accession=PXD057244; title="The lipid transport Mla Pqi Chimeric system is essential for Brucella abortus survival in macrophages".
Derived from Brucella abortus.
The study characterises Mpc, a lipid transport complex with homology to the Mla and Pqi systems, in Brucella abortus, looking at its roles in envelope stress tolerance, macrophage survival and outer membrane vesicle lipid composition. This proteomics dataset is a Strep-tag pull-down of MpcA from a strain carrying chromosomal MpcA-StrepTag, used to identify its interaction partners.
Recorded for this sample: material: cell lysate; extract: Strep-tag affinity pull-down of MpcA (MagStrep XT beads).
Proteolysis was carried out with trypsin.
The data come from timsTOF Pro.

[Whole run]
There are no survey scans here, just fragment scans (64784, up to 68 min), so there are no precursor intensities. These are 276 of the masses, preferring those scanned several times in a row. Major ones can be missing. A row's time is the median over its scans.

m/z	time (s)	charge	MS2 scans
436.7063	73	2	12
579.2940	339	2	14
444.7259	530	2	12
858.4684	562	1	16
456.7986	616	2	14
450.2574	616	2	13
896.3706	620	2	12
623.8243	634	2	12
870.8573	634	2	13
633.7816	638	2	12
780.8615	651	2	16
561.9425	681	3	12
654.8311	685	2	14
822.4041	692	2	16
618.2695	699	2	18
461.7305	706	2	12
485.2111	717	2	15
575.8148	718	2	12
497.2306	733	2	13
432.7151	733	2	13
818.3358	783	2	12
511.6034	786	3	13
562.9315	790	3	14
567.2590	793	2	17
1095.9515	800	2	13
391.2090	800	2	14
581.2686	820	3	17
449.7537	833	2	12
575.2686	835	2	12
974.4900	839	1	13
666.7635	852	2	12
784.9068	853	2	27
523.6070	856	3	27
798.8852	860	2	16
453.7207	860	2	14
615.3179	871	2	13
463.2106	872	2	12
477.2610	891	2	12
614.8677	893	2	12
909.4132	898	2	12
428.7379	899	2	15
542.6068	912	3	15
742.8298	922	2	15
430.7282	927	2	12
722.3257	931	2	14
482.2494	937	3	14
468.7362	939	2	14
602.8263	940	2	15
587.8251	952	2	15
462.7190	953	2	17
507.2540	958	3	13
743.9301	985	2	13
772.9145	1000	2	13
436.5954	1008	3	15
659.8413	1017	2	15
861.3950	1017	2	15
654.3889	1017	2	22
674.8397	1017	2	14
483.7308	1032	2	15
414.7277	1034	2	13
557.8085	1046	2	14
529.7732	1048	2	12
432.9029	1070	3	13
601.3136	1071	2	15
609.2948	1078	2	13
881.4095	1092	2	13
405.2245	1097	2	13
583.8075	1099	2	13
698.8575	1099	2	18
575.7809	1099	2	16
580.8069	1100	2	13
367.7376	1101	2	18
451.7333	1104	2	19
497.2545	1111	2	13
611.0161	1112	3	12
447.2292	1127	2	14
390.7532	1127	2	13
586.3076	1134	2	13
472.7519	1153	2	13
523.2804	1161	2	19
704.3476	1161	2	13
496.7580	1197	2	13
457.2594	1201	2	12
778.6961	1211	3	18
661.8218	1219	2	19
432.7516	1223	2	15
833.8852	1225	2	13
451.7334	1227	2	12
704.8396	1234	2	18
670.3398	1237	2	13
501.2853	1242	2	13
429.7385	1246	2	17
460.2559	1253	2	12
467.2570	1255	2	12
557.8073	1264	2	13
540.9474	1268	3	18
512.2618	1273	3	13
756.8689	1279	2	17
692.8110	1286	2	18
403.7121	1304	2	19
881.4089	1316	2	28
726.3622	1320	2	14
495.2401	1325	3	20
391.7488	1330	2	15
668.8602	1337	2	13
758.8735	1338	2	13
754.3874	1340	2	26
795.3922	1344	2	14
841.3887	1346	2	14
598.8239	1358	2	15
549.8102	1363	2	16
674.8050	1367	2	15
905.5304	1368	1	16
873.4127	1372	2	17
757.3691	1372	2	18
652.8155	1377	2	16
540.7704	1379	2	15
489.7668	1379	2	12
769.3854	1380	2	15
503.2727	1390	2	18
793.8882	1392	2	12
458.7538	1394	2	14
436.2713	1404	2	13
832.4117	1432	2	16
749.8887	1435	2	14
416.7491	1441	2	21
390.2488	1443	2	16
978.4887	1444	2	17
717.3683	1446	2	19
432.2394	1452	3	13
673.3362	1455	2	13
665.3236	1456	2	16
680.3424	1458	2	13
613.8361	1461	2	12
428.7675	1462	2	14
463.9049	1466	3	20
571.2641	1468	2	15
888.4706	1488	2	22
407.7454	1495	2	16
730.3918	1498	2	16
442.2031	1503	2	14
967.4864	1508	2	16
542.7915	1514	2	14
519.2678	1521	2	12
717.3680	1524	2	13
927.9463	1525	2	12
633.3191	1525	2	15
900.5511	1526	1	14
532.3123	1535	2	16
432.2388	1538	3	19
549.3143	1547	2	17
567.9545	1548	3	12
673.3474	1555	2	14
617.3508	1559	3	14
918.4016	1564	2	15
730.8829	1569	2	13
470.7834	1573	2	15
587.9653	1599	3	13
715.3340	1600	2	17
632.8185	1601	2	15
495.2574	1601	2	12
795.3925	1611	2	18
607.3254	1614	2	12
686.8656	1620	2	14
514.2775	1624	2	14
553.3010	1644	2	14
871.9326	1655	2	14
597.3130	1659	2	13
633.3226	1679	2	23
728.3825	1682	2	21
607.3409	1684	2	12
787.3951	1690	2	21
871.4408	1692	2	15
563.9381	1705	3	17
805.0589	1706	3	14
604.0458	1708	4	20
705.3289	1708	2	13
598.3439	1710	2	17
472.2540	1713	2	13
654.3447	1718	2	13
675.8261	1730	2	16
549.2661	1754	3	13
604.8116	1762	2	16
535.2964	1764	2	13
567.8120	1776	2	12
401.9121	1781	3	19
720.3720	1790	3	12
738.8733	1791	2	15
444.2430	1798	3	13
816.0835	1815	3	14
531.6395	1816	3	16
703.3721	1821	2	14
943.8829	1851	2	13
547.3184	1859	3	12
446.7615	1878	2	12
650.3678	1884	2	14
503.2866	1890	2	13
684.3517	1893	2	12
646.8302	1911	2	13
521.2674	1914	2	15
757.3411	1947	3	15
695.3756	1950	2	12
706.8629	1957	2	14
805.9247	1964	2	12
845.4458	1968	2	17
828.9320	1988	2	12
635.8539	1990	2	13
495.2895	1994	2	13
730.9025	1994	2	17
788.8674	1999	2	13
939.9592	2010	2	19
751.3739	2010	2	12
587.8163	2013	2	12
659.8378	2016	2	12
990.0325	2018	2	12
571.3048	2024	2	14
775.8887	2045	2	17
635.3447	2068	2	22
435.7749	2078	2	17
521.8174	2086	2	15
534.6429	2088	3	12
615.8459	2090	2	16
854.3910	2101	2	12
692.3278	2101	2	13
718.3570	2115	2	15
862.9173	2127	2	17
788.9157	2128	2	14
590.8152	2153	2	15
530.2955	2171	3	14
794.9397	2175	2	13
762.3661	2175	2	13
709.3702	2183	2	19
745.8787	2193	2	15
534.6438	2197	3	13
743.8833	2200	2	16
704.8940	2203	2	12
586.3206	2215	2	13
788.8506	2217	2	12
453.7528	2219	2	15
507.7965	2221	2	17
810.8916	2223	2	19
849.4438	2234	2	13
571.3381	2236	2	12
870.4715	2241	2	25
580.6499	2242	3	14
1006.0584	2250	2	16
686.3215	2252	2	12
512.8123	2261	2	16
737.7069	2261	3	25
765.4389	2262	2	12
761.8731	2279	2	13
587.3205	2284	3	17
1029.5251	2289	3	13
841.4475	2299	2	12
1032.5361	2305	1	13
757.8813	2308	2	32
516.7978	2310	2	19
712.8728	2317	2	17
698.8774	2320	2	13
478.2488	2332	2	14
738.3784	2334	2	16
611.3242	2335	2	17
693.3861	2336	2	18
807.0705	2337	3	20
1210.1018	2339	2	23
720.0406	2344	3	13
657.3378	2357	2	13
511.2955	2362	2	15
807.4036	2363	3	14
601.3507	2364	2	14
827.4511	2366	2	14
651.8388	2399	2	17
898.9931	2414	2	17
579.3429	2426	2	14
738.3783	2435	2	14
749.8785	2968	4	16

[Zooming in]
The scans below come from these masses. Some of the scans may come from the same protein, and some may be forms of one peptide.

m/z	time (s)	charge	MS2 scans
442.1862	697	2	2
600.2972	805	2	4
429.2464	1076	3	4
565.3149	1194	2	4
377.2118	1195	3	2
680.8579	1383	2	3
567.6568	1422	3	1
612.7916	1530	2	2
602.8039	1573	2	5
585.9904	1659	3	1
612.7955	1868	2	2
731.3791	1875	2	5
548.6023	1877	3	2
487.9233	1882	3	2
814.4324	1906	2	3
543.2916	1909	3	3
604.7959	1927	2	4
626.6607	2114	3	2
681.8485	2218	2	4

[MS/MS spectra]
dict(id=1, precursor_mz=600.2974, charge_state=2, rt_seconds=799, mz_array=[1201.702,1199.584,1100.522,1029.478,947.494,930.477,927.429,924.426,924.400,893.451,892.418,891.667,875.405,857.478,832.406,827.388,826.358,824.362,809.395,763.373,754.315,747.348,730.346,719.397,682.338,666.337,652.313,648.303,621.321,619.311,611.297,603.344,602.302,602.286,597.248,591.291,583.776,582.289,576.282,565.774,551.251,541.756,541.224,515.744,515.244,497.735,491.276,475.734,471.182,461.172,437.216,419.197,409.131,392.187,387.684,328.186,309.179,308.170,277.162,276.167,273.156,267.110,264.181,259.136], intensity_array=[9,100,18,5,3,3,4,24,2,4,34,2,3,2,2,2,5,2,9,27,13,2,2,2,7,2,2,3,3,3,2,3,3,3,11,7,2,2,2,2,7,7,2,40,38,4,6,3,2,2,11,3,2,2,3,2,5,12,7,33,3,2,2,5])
Candidate sequences:
  VAHEC(+57.02)IVDTR [high, 99%]
From: Glycine dehydrogenase (decarboxylating) (gcvP, P62920)
Fragment annotation: y2-17 at 259.14 | int(HE) at 267.11 | y2 at 276.17 | b3 at 308.17 | int(IVD) at 328.19 | b4-18 at 419.20 | b4 at 437.22 | y8(2+) at 515.24 | y8(2+) isotope at 515.74 | y9-18(2+) at 541.76 | p-18(2+) at 591.29 | b5 at 597.25 | y5 at 603.34 | y6 at 763.37 | b7 at 809.40 | y7-17 at 875.41 | y7 at 892.42 | b8 at 924.43 | y8 at 1029.48 | y9 at 1100.52 | p at 1199.58

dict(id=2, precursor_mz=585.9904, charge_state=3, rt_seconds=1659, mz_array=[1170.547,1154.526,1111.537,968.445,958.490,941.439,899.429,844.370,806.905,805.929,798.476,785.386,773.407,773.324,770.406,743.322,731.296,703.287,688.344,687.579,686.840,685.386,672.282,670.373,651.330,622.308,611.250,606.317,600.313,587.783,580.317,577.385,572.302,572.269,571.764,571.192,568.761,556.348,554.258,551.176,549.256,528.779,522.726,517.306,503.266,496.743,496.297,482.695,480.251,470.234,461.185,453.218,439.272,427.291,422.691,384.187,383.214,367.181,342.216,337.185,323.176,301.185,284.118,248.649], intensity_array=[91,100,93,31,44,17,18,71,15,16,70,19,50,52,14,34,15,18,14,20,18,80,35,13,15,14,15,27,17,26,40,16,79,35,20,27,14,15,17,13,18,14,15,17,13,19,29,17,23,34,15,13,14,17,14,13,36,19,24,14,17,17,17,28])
Candidate sequences:
  KATEAAILNANYIAHR [fairly high, 90%]
From: Glycine dehydrogenase (decarboxylating) (gcvP, P62920)
Fragment annotation: y4(2+) at 248.65 | b3 at 301.19 | y3 at 383.21 | y4 at 496.30 | b6 at 572.30 | p-17(3+) at 580.32 | b12-17(2+) at 622.31 | b7 at 685.39 | y14-17(2+) at 770.41 | y6 at 773.41 | b8 at 798.48 | y15-17(2+) at 805.93 | y8 at 958.49

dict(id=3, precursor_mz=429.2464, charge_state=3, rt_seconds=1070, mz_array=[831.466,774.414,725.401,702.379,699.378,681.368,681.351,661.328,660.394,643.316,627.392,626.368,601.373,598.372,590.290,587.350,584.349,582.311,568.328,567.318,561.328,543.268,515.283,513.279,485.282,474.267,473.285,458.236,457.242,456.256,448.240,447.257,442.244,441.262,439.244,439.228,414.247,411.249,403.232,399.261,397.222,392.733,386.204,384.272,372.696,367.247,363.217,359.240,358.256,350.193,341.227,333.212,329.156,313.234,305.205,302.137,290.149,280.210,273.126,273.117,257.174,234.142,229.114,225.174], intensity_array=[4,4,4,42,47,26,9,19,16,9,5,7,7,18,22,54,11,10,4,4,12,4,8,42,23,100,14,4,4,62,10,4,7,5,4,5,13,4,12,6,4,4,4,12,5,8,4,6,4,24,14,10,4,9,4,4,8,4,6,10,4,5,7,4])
Candidate sequences:
  RLADKDLALDR [high, 99%]
From: Glycine dehydrogenase (decarboxylating) (gcvP, P62920)
Fragment annotation: y2-17 at 273.12 | y2 at 290.15 | a3 at 313.23 | b3 at 341.23 | b6(2+) at 350.19 | y3-17 at 386.20 | y3 at 403.23 | b4-17 at 439.23 | b4 at 456.26 | y4-17 at 457.24 | y4 at 474.27 | b5 at 584.35 | y5 at 587.35 | b6-18 at 681.37 | b6 at 699.38 | y6 at 702.38

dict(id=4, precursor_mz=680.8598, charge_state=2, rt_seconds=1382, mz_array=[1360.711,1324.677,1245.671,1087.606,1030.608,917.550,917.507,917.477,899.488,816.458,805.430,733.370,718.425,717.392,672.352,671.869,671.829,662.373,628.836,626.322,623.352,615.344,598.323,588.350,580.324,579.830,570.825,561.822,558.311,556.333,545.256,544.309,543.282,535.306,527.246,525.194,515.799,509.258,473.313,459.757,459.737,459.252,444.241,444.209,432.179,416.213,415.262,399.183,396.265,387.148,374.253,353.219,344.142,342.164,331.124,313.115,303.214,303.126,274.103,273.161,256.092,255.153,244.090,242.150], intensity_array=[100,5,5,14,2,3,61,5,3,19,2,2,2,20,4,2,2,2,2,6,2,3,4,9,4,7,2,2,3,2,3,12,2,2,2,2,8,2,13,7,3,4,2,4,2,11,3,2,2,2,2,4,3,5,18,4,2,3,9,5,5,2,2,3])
Candidate sequences:
  DSAGITVEDVAKR [high, 99%]
From: Glycine dehydrogenase (decarboxylating) (gcvP, P62920)
Fragment annotation: int(AGI) at 242.15 | b3-18 at 256.09 | b3 at 274.10 | y2 at 303.21 | b4-18 at 313.12 | b4 at 331.12 | int(VED) at 344.14 | y3 at 374.25 | a5 at 416.21 | b5 at 444.21 | y8(2+) at 459.25 | y4 at 473.31 | y9(2+) at 515.80 | b6-18 at 527.25 | y10-18(2+) at 535.31 | y10(2+) at 544.31 | b6 at 545.26 | y11-18(2+) at 570.83 | y11(2+) at 579.83 | y5 at 588.35 | y12(2+) at 623.35 | b7-18 at 626.32 | p-17(2+) at 672.35 | y6 at 717.39 | y7 at 816.46 | y8-18 at 899.49 | y8 at 917.51 | y9 at 1030.61 | y10 at 1087.61 | y12 at 1245.67 | p at 1360.71

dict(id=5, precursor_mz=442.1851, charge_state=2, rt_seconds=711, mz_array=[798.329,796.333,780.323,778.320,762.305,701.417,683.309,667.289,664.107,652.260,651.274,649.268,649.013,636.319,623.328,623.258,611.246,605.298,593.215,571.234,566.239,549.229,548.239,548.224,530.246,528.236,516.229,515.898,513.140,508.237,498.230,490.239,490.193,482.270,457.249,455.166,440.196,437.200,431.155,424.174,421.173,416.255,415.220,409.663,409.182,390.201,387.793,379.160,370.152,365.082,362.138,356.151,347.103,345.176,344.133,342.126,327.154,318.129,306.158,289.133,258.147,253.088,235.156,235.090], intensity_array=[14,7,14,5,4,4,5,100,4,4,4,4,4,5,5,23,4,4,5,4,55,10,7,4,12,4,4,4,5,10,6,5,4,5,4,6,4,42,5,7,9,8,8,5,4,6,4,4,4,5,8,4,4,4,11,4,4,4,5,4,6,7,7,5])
Candidate sequences:
  SETEMMR [high, 99%]
From: Glycine dehydrogenase (decarboxylating) (gcvP, P62920)
Fragment annotation: y2-17 at 289.13 | y2 at 306.16 | b3 at 318.13 | int(TEM) at 362.14 | y3 at 437.20 | y4-18 at 548.24 | y4 at 566.24 | y5-18 at 649.27 | y5 at 667.29 | y6-18 at 778.32 | y6 at 796.33

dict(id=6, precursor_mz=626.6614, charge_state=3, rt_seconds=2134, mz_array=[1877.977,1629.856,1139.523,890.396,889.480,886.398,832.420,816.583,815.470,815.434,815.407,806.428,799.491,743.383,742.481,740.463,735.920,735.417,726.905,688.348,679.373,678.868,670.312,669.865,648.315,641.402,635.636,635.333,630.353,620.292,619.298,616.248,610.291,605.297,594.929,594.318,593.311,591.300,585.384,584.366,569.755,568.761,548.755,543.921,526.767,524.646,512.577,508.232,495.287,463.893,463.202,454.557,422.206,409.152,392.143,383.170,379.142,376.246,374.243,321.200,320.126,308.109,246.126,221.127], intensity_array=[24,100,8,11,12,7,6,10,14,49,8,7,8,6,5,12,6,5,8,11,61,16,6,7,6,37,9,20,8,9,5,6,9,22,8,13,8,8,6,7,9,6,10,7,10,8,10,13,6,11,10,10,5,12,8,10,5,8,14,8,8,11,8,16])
Candidate sequences:
  TFC(+57.02)IPHGGGGPGVGPIGVAK [fairly high, 90%]
From: Glycine dehydrogenase (decarboxylating) (gcvP, P62920)
Fragment annotation: a2 at 221.13 | y7(2+) at 321.20 | y4 at 374.24 | b3 at 409.15 | int(PHGGGG) at 463.20 | int(C(+57.02)IPH) at 508.23 | b12(2+) at 569.76 | y6 at 584.37 | a5 at 591.30 | b13-18(2+) at 610.29 | b5 at 619.30 | y15(2+) at 630.35 | y7 at 641.40 | y16(2+) at 678.87 | y17-17(2+) at 726.91 | y17(2+) at 735.42 | y17(2+) isotope at 735.92 | y8 at 740.46 | y18(2+) at 815.43 | y18 at 1629.86 | p at 1877.98

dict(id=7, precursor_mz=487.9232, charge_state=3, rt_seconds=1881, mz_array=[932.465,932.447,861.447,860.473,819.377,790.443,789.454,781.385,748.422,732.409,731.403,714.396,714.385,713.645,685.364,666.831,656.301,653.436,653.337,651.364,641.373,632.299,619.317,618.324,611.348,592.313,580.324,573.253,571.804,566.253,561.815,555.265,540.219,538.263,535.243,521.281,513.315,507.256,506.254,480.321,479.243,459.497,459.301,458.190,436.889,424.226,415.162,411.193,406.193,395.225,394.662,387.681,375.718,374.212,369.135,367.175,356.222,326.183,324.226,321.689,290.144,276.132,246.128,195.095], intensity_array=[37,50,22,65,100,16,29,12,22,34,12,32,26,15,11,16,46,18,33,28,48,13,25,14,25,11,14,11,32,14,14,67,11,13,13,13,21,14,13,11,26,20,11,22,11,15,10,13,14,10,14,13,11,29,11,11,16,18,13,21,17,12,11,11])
Candidate sequences:
  GVYPILYTGAHDR [high, 99%]
From: Glycine dehydrogenase (decarboxylating) (gcvP, P62920)
Fragment annotation: y2 at 290.14 | int(TGAH) at 367.18 | y5 at 555.27 | y10(2+) at 571.80 | y11(2+) at 653.34 | y6 at 656.30 | y7 at 819.38 | y8 at 932.47

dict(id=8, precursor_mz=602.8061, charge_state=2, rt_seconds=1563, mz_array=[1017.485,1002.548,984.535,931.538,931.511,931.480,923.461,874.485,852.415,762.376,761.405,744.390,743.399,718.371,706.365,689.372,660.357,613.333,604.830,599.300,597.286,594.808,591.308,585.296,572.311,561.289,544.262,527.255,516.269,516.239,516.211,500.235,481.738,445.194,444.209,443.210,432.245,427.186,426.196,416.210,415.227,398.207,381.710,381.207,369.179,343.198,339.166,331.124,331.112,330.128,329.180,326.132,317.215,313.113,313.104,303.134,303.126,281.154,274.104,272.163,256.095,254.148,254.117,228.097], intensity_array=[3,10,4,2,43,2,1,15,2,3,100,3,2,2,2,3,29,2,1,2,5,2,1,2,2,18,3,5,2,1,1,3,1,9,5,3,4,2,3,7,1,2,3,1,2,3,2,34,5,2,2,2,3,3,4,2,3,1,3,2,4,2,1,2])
Against scan 4, the neutral mass is about 156.11 Da lighter. Shared peaks include scan 4's b3, b4 and b5. Moved by the same mass, divided by the ion's charge: scan 4's y5 to 432.25 (y4 here), y6 to 561.29 (y5 here), y7 to 660.36 (y6 here), y8 to 761.41 (y7 here), y8(2+) to 381.21 (y7(2+) here).
Candidate sequences:
  DSAGITVEDVAK [high, 99%]
From: Glycine dehydrogenase (decarboxylating) (gcvP, P62920)
Fragment annotation: int(GIT-18) at 254.15 | b3-18 at 256.10 | int(GIT) at 272.16 | b3 at 274.10 | b4-18 at 313.11 | y3 at 317.22 | int(SAGI) at 329.18 | b4 at 331.12 | int(AGIT) at 343.20 | y7(2+) at 381.21 | b5-18 at 426.20 | y4 at 432.25 | b5 at 444.21 | int(TVED) at 445.19 | y5-17 at 544.26 | y5 at 561.29 | y6 at 660.36 | y7-18 at 743.40 | y7 at 761.41 | y8 at 874.49 | y9 at 931.51 | y10-18 at 984.54 | y10 at 1002.55

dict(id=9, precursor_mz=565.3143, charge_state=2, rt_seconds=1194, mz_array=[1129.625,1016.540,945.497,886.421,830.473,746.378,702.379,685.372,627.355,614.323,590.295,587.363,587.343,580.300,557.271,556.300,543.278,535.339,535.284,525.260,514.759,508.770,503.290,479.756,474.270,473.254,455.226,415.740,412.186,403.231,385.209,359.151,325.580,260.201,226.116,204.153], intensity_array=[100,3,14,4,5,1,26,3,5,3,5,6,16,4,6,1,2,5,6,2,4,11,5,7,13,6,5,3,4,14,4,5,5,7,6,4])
Against scan 3, this peptide measures about 156.10 Da lighter. The peaks in common include scan 3's y3, y4, y5 and y6. Moved by the same mass: scan 3's b6 to 543.28 (b5 here).
Candidate sequences:
  LADKDLALDR [high, 99%]
From: Glycine dehydrogenase (decarboxylating) (gcvP, P62920)
Fragment annotation: y3 at 403.23 | y7(2+) at 415.74 | y8(2+) at 473.25 | y4 at 474.27 | y9(2+) at 508.77 | b5-18 at 525.26 | b5 at 543.28 | y5 at 587.34 | y6 at 702.38 | y7 at 830.47 | y8 at 945.50 | y9 at 1016.54 | p at 1129.63

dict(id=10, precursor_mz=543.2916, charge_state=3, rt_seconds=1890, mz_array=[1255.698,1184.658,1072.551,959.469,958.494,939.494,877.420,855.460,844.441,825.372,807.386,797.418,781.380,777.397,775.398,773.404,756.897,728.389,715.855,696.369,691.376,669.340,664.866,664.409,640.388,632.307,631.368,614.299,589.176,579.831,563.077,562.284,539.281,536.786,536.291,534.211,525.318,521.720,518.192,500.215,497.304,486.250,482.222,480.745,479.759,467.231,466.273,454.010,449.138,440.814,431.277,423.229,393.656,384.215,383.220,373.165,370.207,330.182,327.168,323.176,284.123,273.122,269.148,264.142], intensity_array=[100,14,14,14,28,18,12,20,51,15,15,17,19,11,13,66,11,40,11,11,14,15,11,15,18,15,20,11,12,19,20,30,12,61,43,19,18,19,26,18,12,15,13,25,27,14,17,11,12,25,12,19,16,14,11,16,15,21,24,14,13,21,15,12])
Relative to scan 2, the neutral mass is about 128.10 Da lighter. Shared peaks include scan 2's y3, y6 and y8.
Candidate sequences:
  ATEAAILNANYIAHR [high, 99%]
From: Glycine dehydrogenase (decarboxylating) (gcvP, P62920)
Fragment annotation: b3-18 at 284.12 | y5(2+) at 330.18 | b4 at 373.17 | y3 at 383.22 | y9(2+) at 536.29 | b6-18 at 539.28 | y13(2+) at 728.39 | y6 at 773.40 | y7 at 844.44 | b9 at 855.46 | y8 at 958.49 | y10 at 1184.66 | y11 at 1255.70

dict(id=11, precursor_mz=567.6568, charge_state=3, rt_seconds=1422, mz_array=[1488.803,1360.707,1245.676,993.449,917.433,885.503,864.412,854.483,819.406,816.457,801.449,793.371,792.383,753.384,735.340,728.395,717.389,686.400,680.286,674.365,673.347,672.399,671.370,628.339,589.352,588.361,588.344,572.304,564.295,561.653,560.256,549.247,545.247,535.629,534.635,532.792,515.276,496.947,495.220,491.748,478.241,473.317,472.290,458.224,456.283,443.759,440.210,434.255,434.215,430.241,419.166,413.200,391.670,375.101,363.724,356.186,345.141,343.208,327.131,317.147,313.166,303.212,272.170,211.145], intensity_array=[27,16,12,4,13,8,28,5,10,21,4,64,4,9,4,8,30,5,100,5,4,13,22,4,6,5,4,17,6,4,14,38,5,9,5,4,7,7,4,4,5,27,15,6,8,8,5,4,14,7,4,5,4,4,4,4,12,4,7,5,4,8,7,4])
Relative to scan 4, this peptide measures about 340.24 Da heavier. Shared peaks include that scan's y2, y4, y5, y6, y7 and y12. Moved by the same mass: scan 4's b4 to 671.37 (b7 here), b6 to 885.50 (b9 here).
Candidate sequences:
  VLKDSAGITVEDVAKR [high, 99%]
From: Glycine dehydrogenase (decarboxylating) (gcvP, P62920)
Fragment annotation: y2 at 303.21 | b9-18(2+) at 434.26 | b4 at 456.28 | y4 at 473.32 | y15(3+) at 534.64 | p-18(3+) at 561.65 | y5 at 588.34 | b7 at 671.37 | y6 at 717.39 | y15(2+) at 801.45 | y7 at 816.46 | b9 at 885.50 | y12 at 1245.68 | y13 at 1360.71 | y14 at 1488.80

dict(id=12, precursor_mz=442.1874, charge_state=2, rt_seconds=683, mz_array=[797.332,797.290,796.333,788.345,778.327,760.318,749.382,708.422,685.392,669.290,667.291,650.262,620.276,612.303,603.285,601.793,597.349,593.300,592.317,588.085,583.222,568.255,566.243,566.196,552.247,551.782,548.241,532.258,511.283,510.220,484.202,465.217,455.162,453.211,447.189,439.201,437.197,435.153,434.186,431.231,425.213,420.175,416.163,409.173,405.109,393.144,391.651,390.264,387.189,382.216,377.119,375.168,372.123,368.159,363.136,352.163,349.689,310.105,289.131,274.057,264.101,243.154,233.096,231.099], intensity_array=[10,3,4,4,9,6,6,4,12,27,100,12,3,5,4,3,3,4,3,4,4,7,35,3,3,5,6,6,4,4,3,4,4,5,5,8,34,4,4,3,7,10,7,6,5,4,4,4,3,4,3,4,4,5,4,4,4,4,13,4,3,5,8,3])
Same precursor as scan 5 and at about the same time. Shared peaks include scan 5's y3, y4, y5 and y6.
Candidate sequences:
  SETEMMR [high, 98%]
From: Glycine dehydrogenase (decarboxylating) (gcvP, P62920)
Fragment annotation: int(ET) at 231.10 | y2-17 at 289.13 | y3-17 at 420.18 | y3 at 437.20 | y4-18 at 548.24 | y4 at 566.24 | y5-17 at 650.26 | y5 at 667.29 | y6-18 at 778.33 | y6 at 796.33

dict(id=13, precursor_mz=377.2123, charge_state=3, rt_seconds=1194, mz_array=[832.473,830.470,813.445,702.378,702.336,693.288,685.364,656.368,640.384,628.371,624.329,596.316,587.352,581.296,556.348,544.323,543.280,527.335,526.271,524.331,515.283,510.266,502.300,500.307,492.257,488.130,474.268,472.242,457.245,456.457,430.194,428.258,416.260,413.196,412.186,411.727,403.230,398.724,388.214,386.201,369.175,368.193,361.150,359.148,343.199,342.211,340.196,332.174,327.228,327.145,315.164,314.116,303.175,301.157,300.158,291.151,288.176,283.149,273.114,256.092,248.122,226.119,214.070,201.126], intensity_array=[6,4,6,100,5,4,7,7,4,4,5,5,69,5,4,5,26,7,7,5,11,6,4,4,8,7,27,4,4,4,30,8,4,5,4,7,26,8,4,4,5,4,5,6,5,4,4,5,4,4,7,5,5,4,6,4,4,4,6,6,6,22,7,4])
Same neutral mass as scan 9, in a different charge state and at about the same time. Shared peaks include scan 9's b5, y3, y4, y5, y6 and y7.
Candidate sequences:
  LADKDLALDR [high, 99%]
From: Glycine dehydrogenase (decarboxylating) (gcvP, P62920)
Fragment annotation: y2-17 at 273.11 | b3 at 300.16 | int(ADK) at 315.16 | y3-17 at 386.20 | y3 at 403.23 | b4 at 428.26 | int(ADKD) at 430.19 | y4-17 at 457.25 | int(DKDL) at 472.24 | y4 at 474.27 | a5 at 515.28 | b5 at 543.28 | y5 at 587.35 | a6 at 628.37 | b6 at 656.37 | y6-17 at 685.36 | y6 at 702.38 | y7-17 at 813.45 | y7 at 830.47

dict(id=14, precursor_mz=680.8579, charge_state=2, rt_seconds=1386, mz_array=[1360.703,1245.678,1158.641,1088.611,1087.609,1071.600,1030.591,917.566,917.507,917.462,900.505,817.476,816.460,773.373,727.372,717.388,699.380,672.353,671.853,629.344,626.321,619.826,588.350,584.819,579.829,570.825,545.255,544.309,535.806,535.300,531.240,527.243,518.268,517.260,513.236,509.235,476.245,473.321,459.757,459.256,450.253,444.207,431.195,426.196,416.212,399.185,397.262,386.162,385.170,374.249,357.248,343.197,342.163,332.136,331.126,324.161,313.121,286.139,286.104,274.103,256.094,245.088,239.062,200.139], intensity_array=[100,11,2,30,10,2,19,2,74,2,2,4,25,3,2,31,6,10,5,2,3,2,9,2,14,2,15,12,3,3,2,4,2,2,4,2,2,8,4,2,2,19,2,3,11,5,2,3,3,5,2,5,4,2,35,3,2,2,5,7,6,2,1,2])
The same precursor as scan 4 and at about the same time. The peaks in common include scan 4's y7, y8, y8(2+), y9, y10, y10(2+), y11(2+) and y12.
Candidate sequences:
  DSAGITVEDVAKR [high, 99%]
From: Glycine dehydrogenase (decarboxylating) (gcvP, P62920)
Fragment annotation: int(AK) at 200.14 | b3-18 at 256.09 | b3 at 274.10 | int(DVA) at 286.14 | b4 at 331.13 | int(AGIT) at 343.20 | y3 at 374.25 | a5 at 416.21 | b5-18 at 426.20 | b5 at 444.21 | y8-18(2+) at 450.25 | y8(2+) at 459.26 | y4 at 473.32 | a6 at 517.26 | b6-18 at 527.24 | y10-18(2+) at 535.30 | y10-18(2+) isotope at 535.81 | y10(2+) at 544.31 | b6 at 545.26 | y11-18(2+) at 570.83 | y11(2+) at 579.83 | y5 at 588.35 | b7-18 at 626.32 | p-18(2+) at 671.85 | p-17(2+) at 672.35 | y6-18 at 699.38 | y6 at 717.39 | b8 at 773.37 | y7 at 816.46 | y8 at 917.51 | y9 at 1030.59 | y10 at 1087.61 | y11 at 1158.64 | y12 at 1245.68 | p at 1360.70

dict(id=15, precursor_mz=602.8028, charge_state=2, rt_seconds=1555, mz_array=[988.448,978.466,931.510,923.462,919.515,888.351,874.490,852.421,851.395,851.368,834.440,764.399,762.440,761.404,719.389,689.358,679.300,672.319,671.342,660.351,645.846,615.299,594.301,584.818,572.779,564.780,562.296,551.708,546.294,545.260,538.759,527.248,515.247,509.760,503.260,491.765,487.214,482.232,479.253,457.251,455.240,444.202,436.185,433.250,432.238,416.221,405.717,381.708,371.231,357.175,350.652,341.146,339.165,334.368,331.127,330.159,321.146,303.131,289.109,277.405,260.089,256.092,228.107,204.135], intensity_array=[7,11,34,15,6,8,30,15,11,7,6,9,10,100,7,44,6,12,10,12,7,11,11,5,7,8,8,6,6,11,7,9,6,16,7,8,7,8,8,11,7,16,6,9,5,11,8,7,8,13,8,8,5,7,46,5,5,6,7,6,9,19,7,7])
The same precursor as scan 8 and at about the same time. Shared peaks include that scan's b4, b5, y4, y6, y7, y8 and y9.
Candidate sequences:
  DSAGITVEDVAK [fairly high, 90%]
From: Glycine dehydrogenase (decarboxylating) (gcvP, P62920)
Fragment annotation: b3-18 at 256.09 | a4 at 303.13 | b4 at 331.13 | int(GITV) at 371.23 | y4 at 432.24 | b5 at 444.20 | y9-18(2+) at 457.25 | b6-18 at 527.25 | b6 at 545.26 | p-17(2+) at 594.30 | y6 at 660.35 | y7 at 761.40 | y8 at 874.49 | y9 at 931.51

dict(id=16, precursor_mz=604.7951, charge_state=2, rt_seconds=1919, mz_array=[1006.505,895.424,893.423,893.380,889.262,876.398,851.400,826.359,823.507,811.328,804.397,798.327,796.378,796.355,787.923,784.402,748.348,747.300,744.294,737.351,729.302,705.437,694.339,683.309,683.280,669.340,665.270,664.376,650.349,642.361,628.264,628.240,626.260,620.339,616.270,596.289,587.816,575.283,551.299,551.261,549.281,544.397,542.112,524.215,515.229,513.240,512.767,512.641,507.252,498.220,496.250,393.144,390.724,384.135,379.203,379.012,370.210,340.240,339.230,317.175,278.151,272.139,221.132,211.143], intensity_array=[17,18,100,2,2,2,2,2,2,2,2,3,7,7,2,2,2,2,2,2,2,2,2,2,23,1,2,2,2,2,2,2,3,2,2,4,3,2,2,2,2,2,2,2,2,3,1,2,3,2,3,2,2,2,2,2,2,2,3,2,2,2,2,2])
Candidate sequences:
  AMIPLGSC(+57.02)TMK [high, 99%]
From: Glycine dehydrogenase (decarboxylating) (gcvP, P62920)
Fragment annotation: int(IP) at 211.14 | y2 at 278.15 | y3 at 379.20 | int(PLGSC(+57.02)) at 515.23 | p-17(2+) at 596.29 | y5 at 626.26 | y6-18 at 665.27 | y6 at 683.28 | y7 at 796.38 | y8-17 at 876.40 | y8 at 893.42 | y9 at 1006.51

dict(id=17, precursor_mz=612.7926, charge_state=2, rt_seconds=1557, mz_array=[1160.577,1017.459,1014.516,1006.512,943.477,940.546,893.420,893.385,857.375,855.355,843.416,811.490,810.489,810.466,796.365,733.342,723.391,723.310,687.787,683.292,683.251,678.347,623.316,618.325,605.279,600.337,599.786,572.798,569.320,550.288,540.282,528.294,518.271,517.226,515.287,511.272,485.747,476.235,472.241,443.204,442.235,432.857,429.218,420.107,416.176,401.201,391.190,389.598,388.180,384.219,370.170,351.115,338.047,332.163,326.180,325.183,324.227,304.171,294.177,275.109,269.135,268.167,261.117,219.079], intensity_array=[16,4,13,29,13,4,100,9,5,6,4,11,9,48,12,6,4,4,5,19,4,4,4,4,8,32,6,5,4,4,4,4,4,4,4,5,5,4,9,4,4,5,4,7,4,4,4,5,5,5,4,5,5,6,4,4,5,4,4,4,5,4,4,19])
Against scan 16, this peptide measures about 15.99 Da heavier. The peaks in common include that scan's y6, y7, y8 and y9.
Candidate sequences:
  AM(+15.99)IPLGSC(+57.02)TMK [fairly high, 90%]
From: Glycine dehydrogenase (decarboxylating) (gcvP, P62920)
Fragment annotation: b2 at 219.08 | b3-64 at 268.17 | a3 at 304.17 | int(IPL) at 324.23 | b3 at 332.16 | b4 at 429.22 | y6 at 683.29 | y7 at 796.37 | y8 at 893.42 | y9 at 1006.51

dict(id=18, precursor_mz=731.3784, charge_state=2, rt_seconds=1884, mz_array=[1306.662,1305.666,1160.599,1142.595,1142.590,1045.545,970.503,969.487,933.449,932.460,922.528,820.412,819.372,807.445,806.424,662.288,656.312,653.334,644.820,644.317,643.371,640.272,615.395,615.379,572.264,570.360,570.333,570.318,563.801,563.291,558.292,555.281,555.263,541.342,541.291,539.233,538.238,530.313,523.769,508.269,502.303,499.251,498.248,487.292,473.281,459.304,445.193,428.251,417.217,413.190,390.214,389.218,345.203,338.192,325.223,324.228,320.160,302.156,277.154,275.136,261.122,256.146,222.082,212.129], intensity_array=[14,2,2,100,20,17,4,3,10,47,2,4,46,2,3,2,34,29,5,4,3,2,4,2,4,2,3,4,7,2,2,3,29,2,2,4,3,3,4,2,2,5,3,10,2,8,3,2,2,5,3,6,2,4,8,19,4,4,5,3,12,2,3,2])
Same neutral mass as scan 7, in a different charge state and at about the same time. Shared peaks include scan 7's y5, y6, y7, y8 and y11(2+).
Candidate sequences:
  GVYPILYTGAHDR [high, 99%]
From: Glycine dehydrogenase (decarboxylating) (gcvP, P62920)
Fragment annotation: int(YP) at 261.12 | int(LY) at 277.15 | b3-18 at 302.16 | b3 at 320.16 | int(PIL) at 324.23 | a4 at 389.22 | b4 at 417.22 | int(YPIL) at 487.29 | y4 at 498.25 | y5-17 at 538.24 | y5 at 555.26 | y10-17(2+) at 563.29 | b6 at 643.37 | b12(2+) at 644.32 | y11-17(2+) at 644.82 | y11(2+) at 653.33 | y6 at 656.31 | y7 at 819.37 | y8 at 932.46 | y9 at 1045.55 | y10 at 1142.60 | y11 at 1305.67

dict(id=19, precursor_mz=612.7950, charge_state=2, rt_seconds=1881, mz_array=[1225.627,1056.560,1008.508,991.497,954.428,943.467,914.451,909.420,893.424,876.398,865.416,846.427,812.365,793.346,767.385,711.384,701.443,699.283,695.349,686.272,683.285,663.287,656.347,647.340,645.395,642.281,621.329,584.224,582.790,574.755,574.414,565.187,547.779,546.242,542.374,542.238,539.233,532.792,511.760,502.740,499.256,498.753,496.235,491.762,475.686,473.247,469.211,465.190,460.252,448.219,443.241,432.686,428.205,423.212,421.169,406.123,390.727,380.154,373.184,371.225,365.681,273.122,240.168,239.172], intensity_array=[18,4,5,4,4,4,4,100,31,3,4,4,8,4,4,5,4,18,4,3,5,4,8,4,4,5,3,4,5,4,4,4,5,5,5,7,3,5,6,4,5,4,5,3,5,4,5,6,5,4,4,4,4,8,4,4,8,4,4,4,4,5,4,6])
Relative to scan 16, the neutral mass is about 16.00 Da heavier. Moved by the same mass: that scan's y6 to 699.28, y7 to 812.37, y8 to 909.42.
Candidate sequences:
  AMIPLGSC(+57.02)TM(+15.99)K [fairly high, 90%]
From: Glycine dehydrogenase (decarboxylating) (gcvP, P62920)
Fragment annotation: y9-18(2+) at 502.74 | y9(2+) at 511.76 | y6 at 699.28 | y7 at 812.37 | y8 at 909.42

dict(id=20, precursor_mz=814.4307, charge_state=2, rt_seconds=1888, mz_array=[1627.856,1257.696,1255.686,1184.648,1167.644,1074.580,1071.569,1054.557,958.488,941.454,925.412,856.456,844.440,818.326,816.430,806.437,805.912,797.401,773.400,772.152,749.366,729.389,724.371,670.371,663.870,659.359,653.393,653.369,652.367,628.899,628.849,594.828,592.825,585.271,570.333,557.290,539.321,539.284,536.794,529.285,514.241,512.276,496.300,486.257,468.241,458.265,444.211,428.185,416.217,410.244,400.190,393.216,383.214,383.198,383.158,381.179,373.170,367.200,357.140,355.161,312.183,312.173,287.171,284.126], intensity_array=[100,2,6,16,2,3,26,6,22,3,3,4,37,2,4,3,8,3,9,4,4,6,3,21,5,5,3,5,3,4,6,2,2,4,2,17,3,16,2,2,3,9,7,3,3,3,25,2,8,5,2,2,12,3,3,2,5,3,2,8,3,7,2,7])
The same neutral mass as scan 10, at another charge and at about the same time. The peaks in common include scan 10's b4, y3, y6, y7, y8, y10 and y11.
Candidate sequences:
  ATEAAILNANYIAHR [high, 99%]
From: Glycine dehydrogenase (decarboxylating) (gcvP, P62920)
Fragment annotation: b3-18 at 284.13 | y2 at 312.18 | b4-18 at 355.16 | b4 at 373.17 | y3 at 383.21 | b5 at 444.21 | y4 at 496.30 | b6-18 at 539.28 | b6 at 557.29 | y10(2+) at 592.83 | b7-18 at 652.37 | y5 at 659.36 | y12(2+) at 663.87 | b7 at 670.37 | y6 at 773.40 | p-17(2+) at 805.91 | y7 at 844.44 | y8-17 at 941.45 | y8 at 958.49 | y9-17 at 1054.56 | y9 at 1071.57 | y10-17 at 1167.64 | y10 at 1184.65 | y11 at 1255.69 | p at 1627.86

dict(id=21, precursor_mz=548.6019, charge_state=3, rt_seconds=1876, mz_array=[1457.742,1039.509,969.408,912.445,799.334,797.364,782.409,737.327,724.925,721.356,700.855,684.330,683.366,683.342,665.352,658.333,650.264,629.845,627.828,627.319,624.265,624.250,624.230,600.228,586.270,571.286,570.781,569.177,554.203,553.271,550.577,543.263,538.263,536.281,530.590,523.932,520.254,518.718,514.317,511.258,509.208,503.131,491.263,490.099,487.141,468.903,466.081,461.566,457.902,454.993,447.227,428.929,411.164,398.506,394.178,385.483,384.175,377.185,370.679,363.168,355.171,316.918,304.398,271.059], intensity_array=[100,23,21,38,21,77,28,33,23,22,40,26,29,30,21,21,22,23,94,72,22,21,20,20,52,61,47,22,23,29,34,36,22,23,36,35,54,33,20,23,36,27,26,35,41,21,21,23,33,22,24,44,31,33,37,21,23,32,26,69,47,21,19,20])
Candidate sequences:
  GEGFLTQEVFHSHR [high, 99%]
From: Glycine dehydrogenase (decarboxylating) (gcvP, P62920)
Fragment annotation: y7-18(2+) at 447.23 | y8-18(2+) at 511.26 | y8(2+) at 520.25 | y9(2+) at 570.78 | y9(2+) isotope at 571.29 | y10(2+) at 627.32 | y5 at 683.34 | y11(2+) at 700.86 | y6 at 782.41 | y8 at 1039.51 | y12 at 1457.74

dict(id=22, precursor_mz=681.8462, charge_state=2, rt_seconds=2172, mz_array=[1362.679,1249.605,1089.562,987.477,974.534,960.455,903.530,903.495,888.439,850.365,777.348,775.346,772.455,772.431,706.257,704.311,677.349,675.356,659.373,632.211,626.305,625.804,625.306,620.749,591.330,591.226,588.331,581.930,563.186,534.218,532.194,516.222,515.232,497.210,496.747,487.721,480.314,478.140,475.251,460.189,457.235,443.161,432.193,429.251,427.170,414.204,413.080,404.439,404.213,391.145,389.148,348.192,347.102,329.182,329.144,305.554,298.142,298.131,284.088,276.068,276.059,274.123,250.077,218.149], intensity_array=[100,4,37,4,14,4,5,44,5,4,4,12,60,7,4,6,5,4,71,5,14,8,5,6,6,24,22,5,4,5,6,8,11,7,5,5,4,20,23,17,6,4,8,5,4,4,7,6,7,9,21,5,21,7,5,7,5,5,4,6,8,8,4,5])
Candidate sequences:
  LC(+57.02)DAMIAIAGEAK [high, 99%]
From: Glycine dehydrogenase (decarboxylating) (gcvP, P62920)
Fragment annotation: y2 at 218.15 | b2 at 274.12 | int(AGEA) at 329.14 | y3-18 at 329.18 | int(C(+57.02)DA) at 347.10 | b3 at 389.15 | y4 at 404.21 | int(MIAI) at 429.25 | a4 at 432.19 | y5-18 at 457.24 | b4 at 460.19 | y5 at 475.25 | int(C(+57.02)DAM) at 478.14 | y6 at 588.33 | b5 at 591.23 | y12(2+) at 625.31 | y12(2+) isotope at 625.80 | y7 at 659.37 | b6 at 704.31 | y8 at 772.46 | b7 at 775.35 | b8 at 888.44 | y9 at 903.50 | y10 at 974.53 | y11 at 1089.56 | y12 at 1249.61 | p at 1362.68

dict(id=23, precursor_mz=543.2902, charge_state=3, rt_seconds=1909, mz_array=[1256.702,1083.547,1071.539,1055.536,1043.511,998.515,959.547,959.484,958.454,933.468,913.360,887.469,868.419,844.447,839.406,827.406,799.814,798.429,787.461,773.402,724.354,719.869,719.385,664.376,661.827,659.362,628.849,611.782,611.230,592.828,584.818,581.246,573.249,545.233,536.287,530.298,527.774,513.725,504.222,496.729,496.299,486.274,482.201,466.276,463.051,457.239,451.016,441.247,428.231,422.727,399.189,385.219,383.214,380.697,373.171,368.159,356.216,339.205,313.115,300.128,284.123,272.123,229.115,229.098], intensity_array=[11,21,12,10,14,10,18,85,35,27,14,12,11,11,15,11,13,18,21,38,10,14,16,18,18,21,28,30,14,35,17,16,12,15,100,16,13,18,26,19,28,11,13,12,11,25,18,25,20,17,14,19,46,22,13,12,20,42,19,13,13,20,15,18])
The same neutral mass as scan 20, at another charge and at about the same time. Recurring here: that scan's b4, y3, y4, y5, y6, y7 and y10(2+).
Candidate sequences:
  ATEAAILNANYIAHR [high, 99%]
From: Glycine dehydrogenase (decarboxylating) (gcvP, P62920)
Fragment annotation: int(EAA) at 272.12 | b3-18 at 284.12 | int(NAN) at 300.13 | b4 at 373.17 | y3 at 383.21 | y7(2+) at 422.73 | y4 at 496.30 | y9-17(2+) at 527.77 | y9(2+) at 536.29 | y10(2+) at 592.83 | y5 at 659.36 | y13-18(2+) at 719.39 | y13-17(2+) at 719.87 | y6 at 773.40 | y7-17 at 827.41 | y7 at 844.45

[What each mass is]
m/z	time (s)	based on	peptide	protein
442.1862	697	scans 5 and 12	SETEMMR	gcvP
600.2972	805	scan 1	VAHEC(+57.02)IVDTR	gcvP
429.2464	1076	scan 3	RLADKDLALDR	gcvP
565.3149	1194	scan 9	LADKDLALDR	gcvP
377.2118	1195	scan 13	LADKDLALDR	gcvP
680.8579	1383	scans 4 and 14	DSAGITVEDVAKR	gcvP
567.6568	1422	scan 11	VLKDSAGITVEDVAKR	gcvP
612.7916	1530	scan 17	AM(+15.99)IPLGSC(+57.02)TMK	gcvP
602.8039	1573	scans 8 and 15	DSAGITVEDVAK	gcvP
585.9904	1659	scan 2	KATEAAILNANYIAHR	gcvP
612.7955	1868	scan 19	AMIPLGSC(+57.02)TM(+15.99)K	gcvP
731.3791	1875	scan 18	GVYPILYTGAHDR	gcvP
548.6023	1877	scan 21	GEGFLTQEVFHSHR	gcvP
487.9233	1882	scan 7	GVYPILYTGAHDR	gcvP
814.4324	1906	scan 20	ATEAAILNANYIAHR	gcvP
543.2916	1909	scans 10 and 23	ATEAAILNANYIAHR	gcvP
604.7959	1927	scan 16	AMIPLGSC(+57.02)TMK	gcvP
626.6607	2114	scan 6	TFC(+57.02)IPHGGGGPGVGPIGVAK	gcvP
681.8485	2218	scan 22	LC(+57.02)DAMIAIAGEAK	gcvP

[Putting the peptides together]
- Scans 1, 2, 3, 4, 5, 6, 7, 8, 9, 10, 11, 12, 13, 14, 15, 16, 17, 18, 19, 20, 21, 22 and 23: 14 peptides of Glycine dehydrogenase (decarboxylating) (gcvP, P62920). These scans cover residues 447-467, 471-492, 686-705, 751-766, 769-807 and 842-854 of its 932 residues.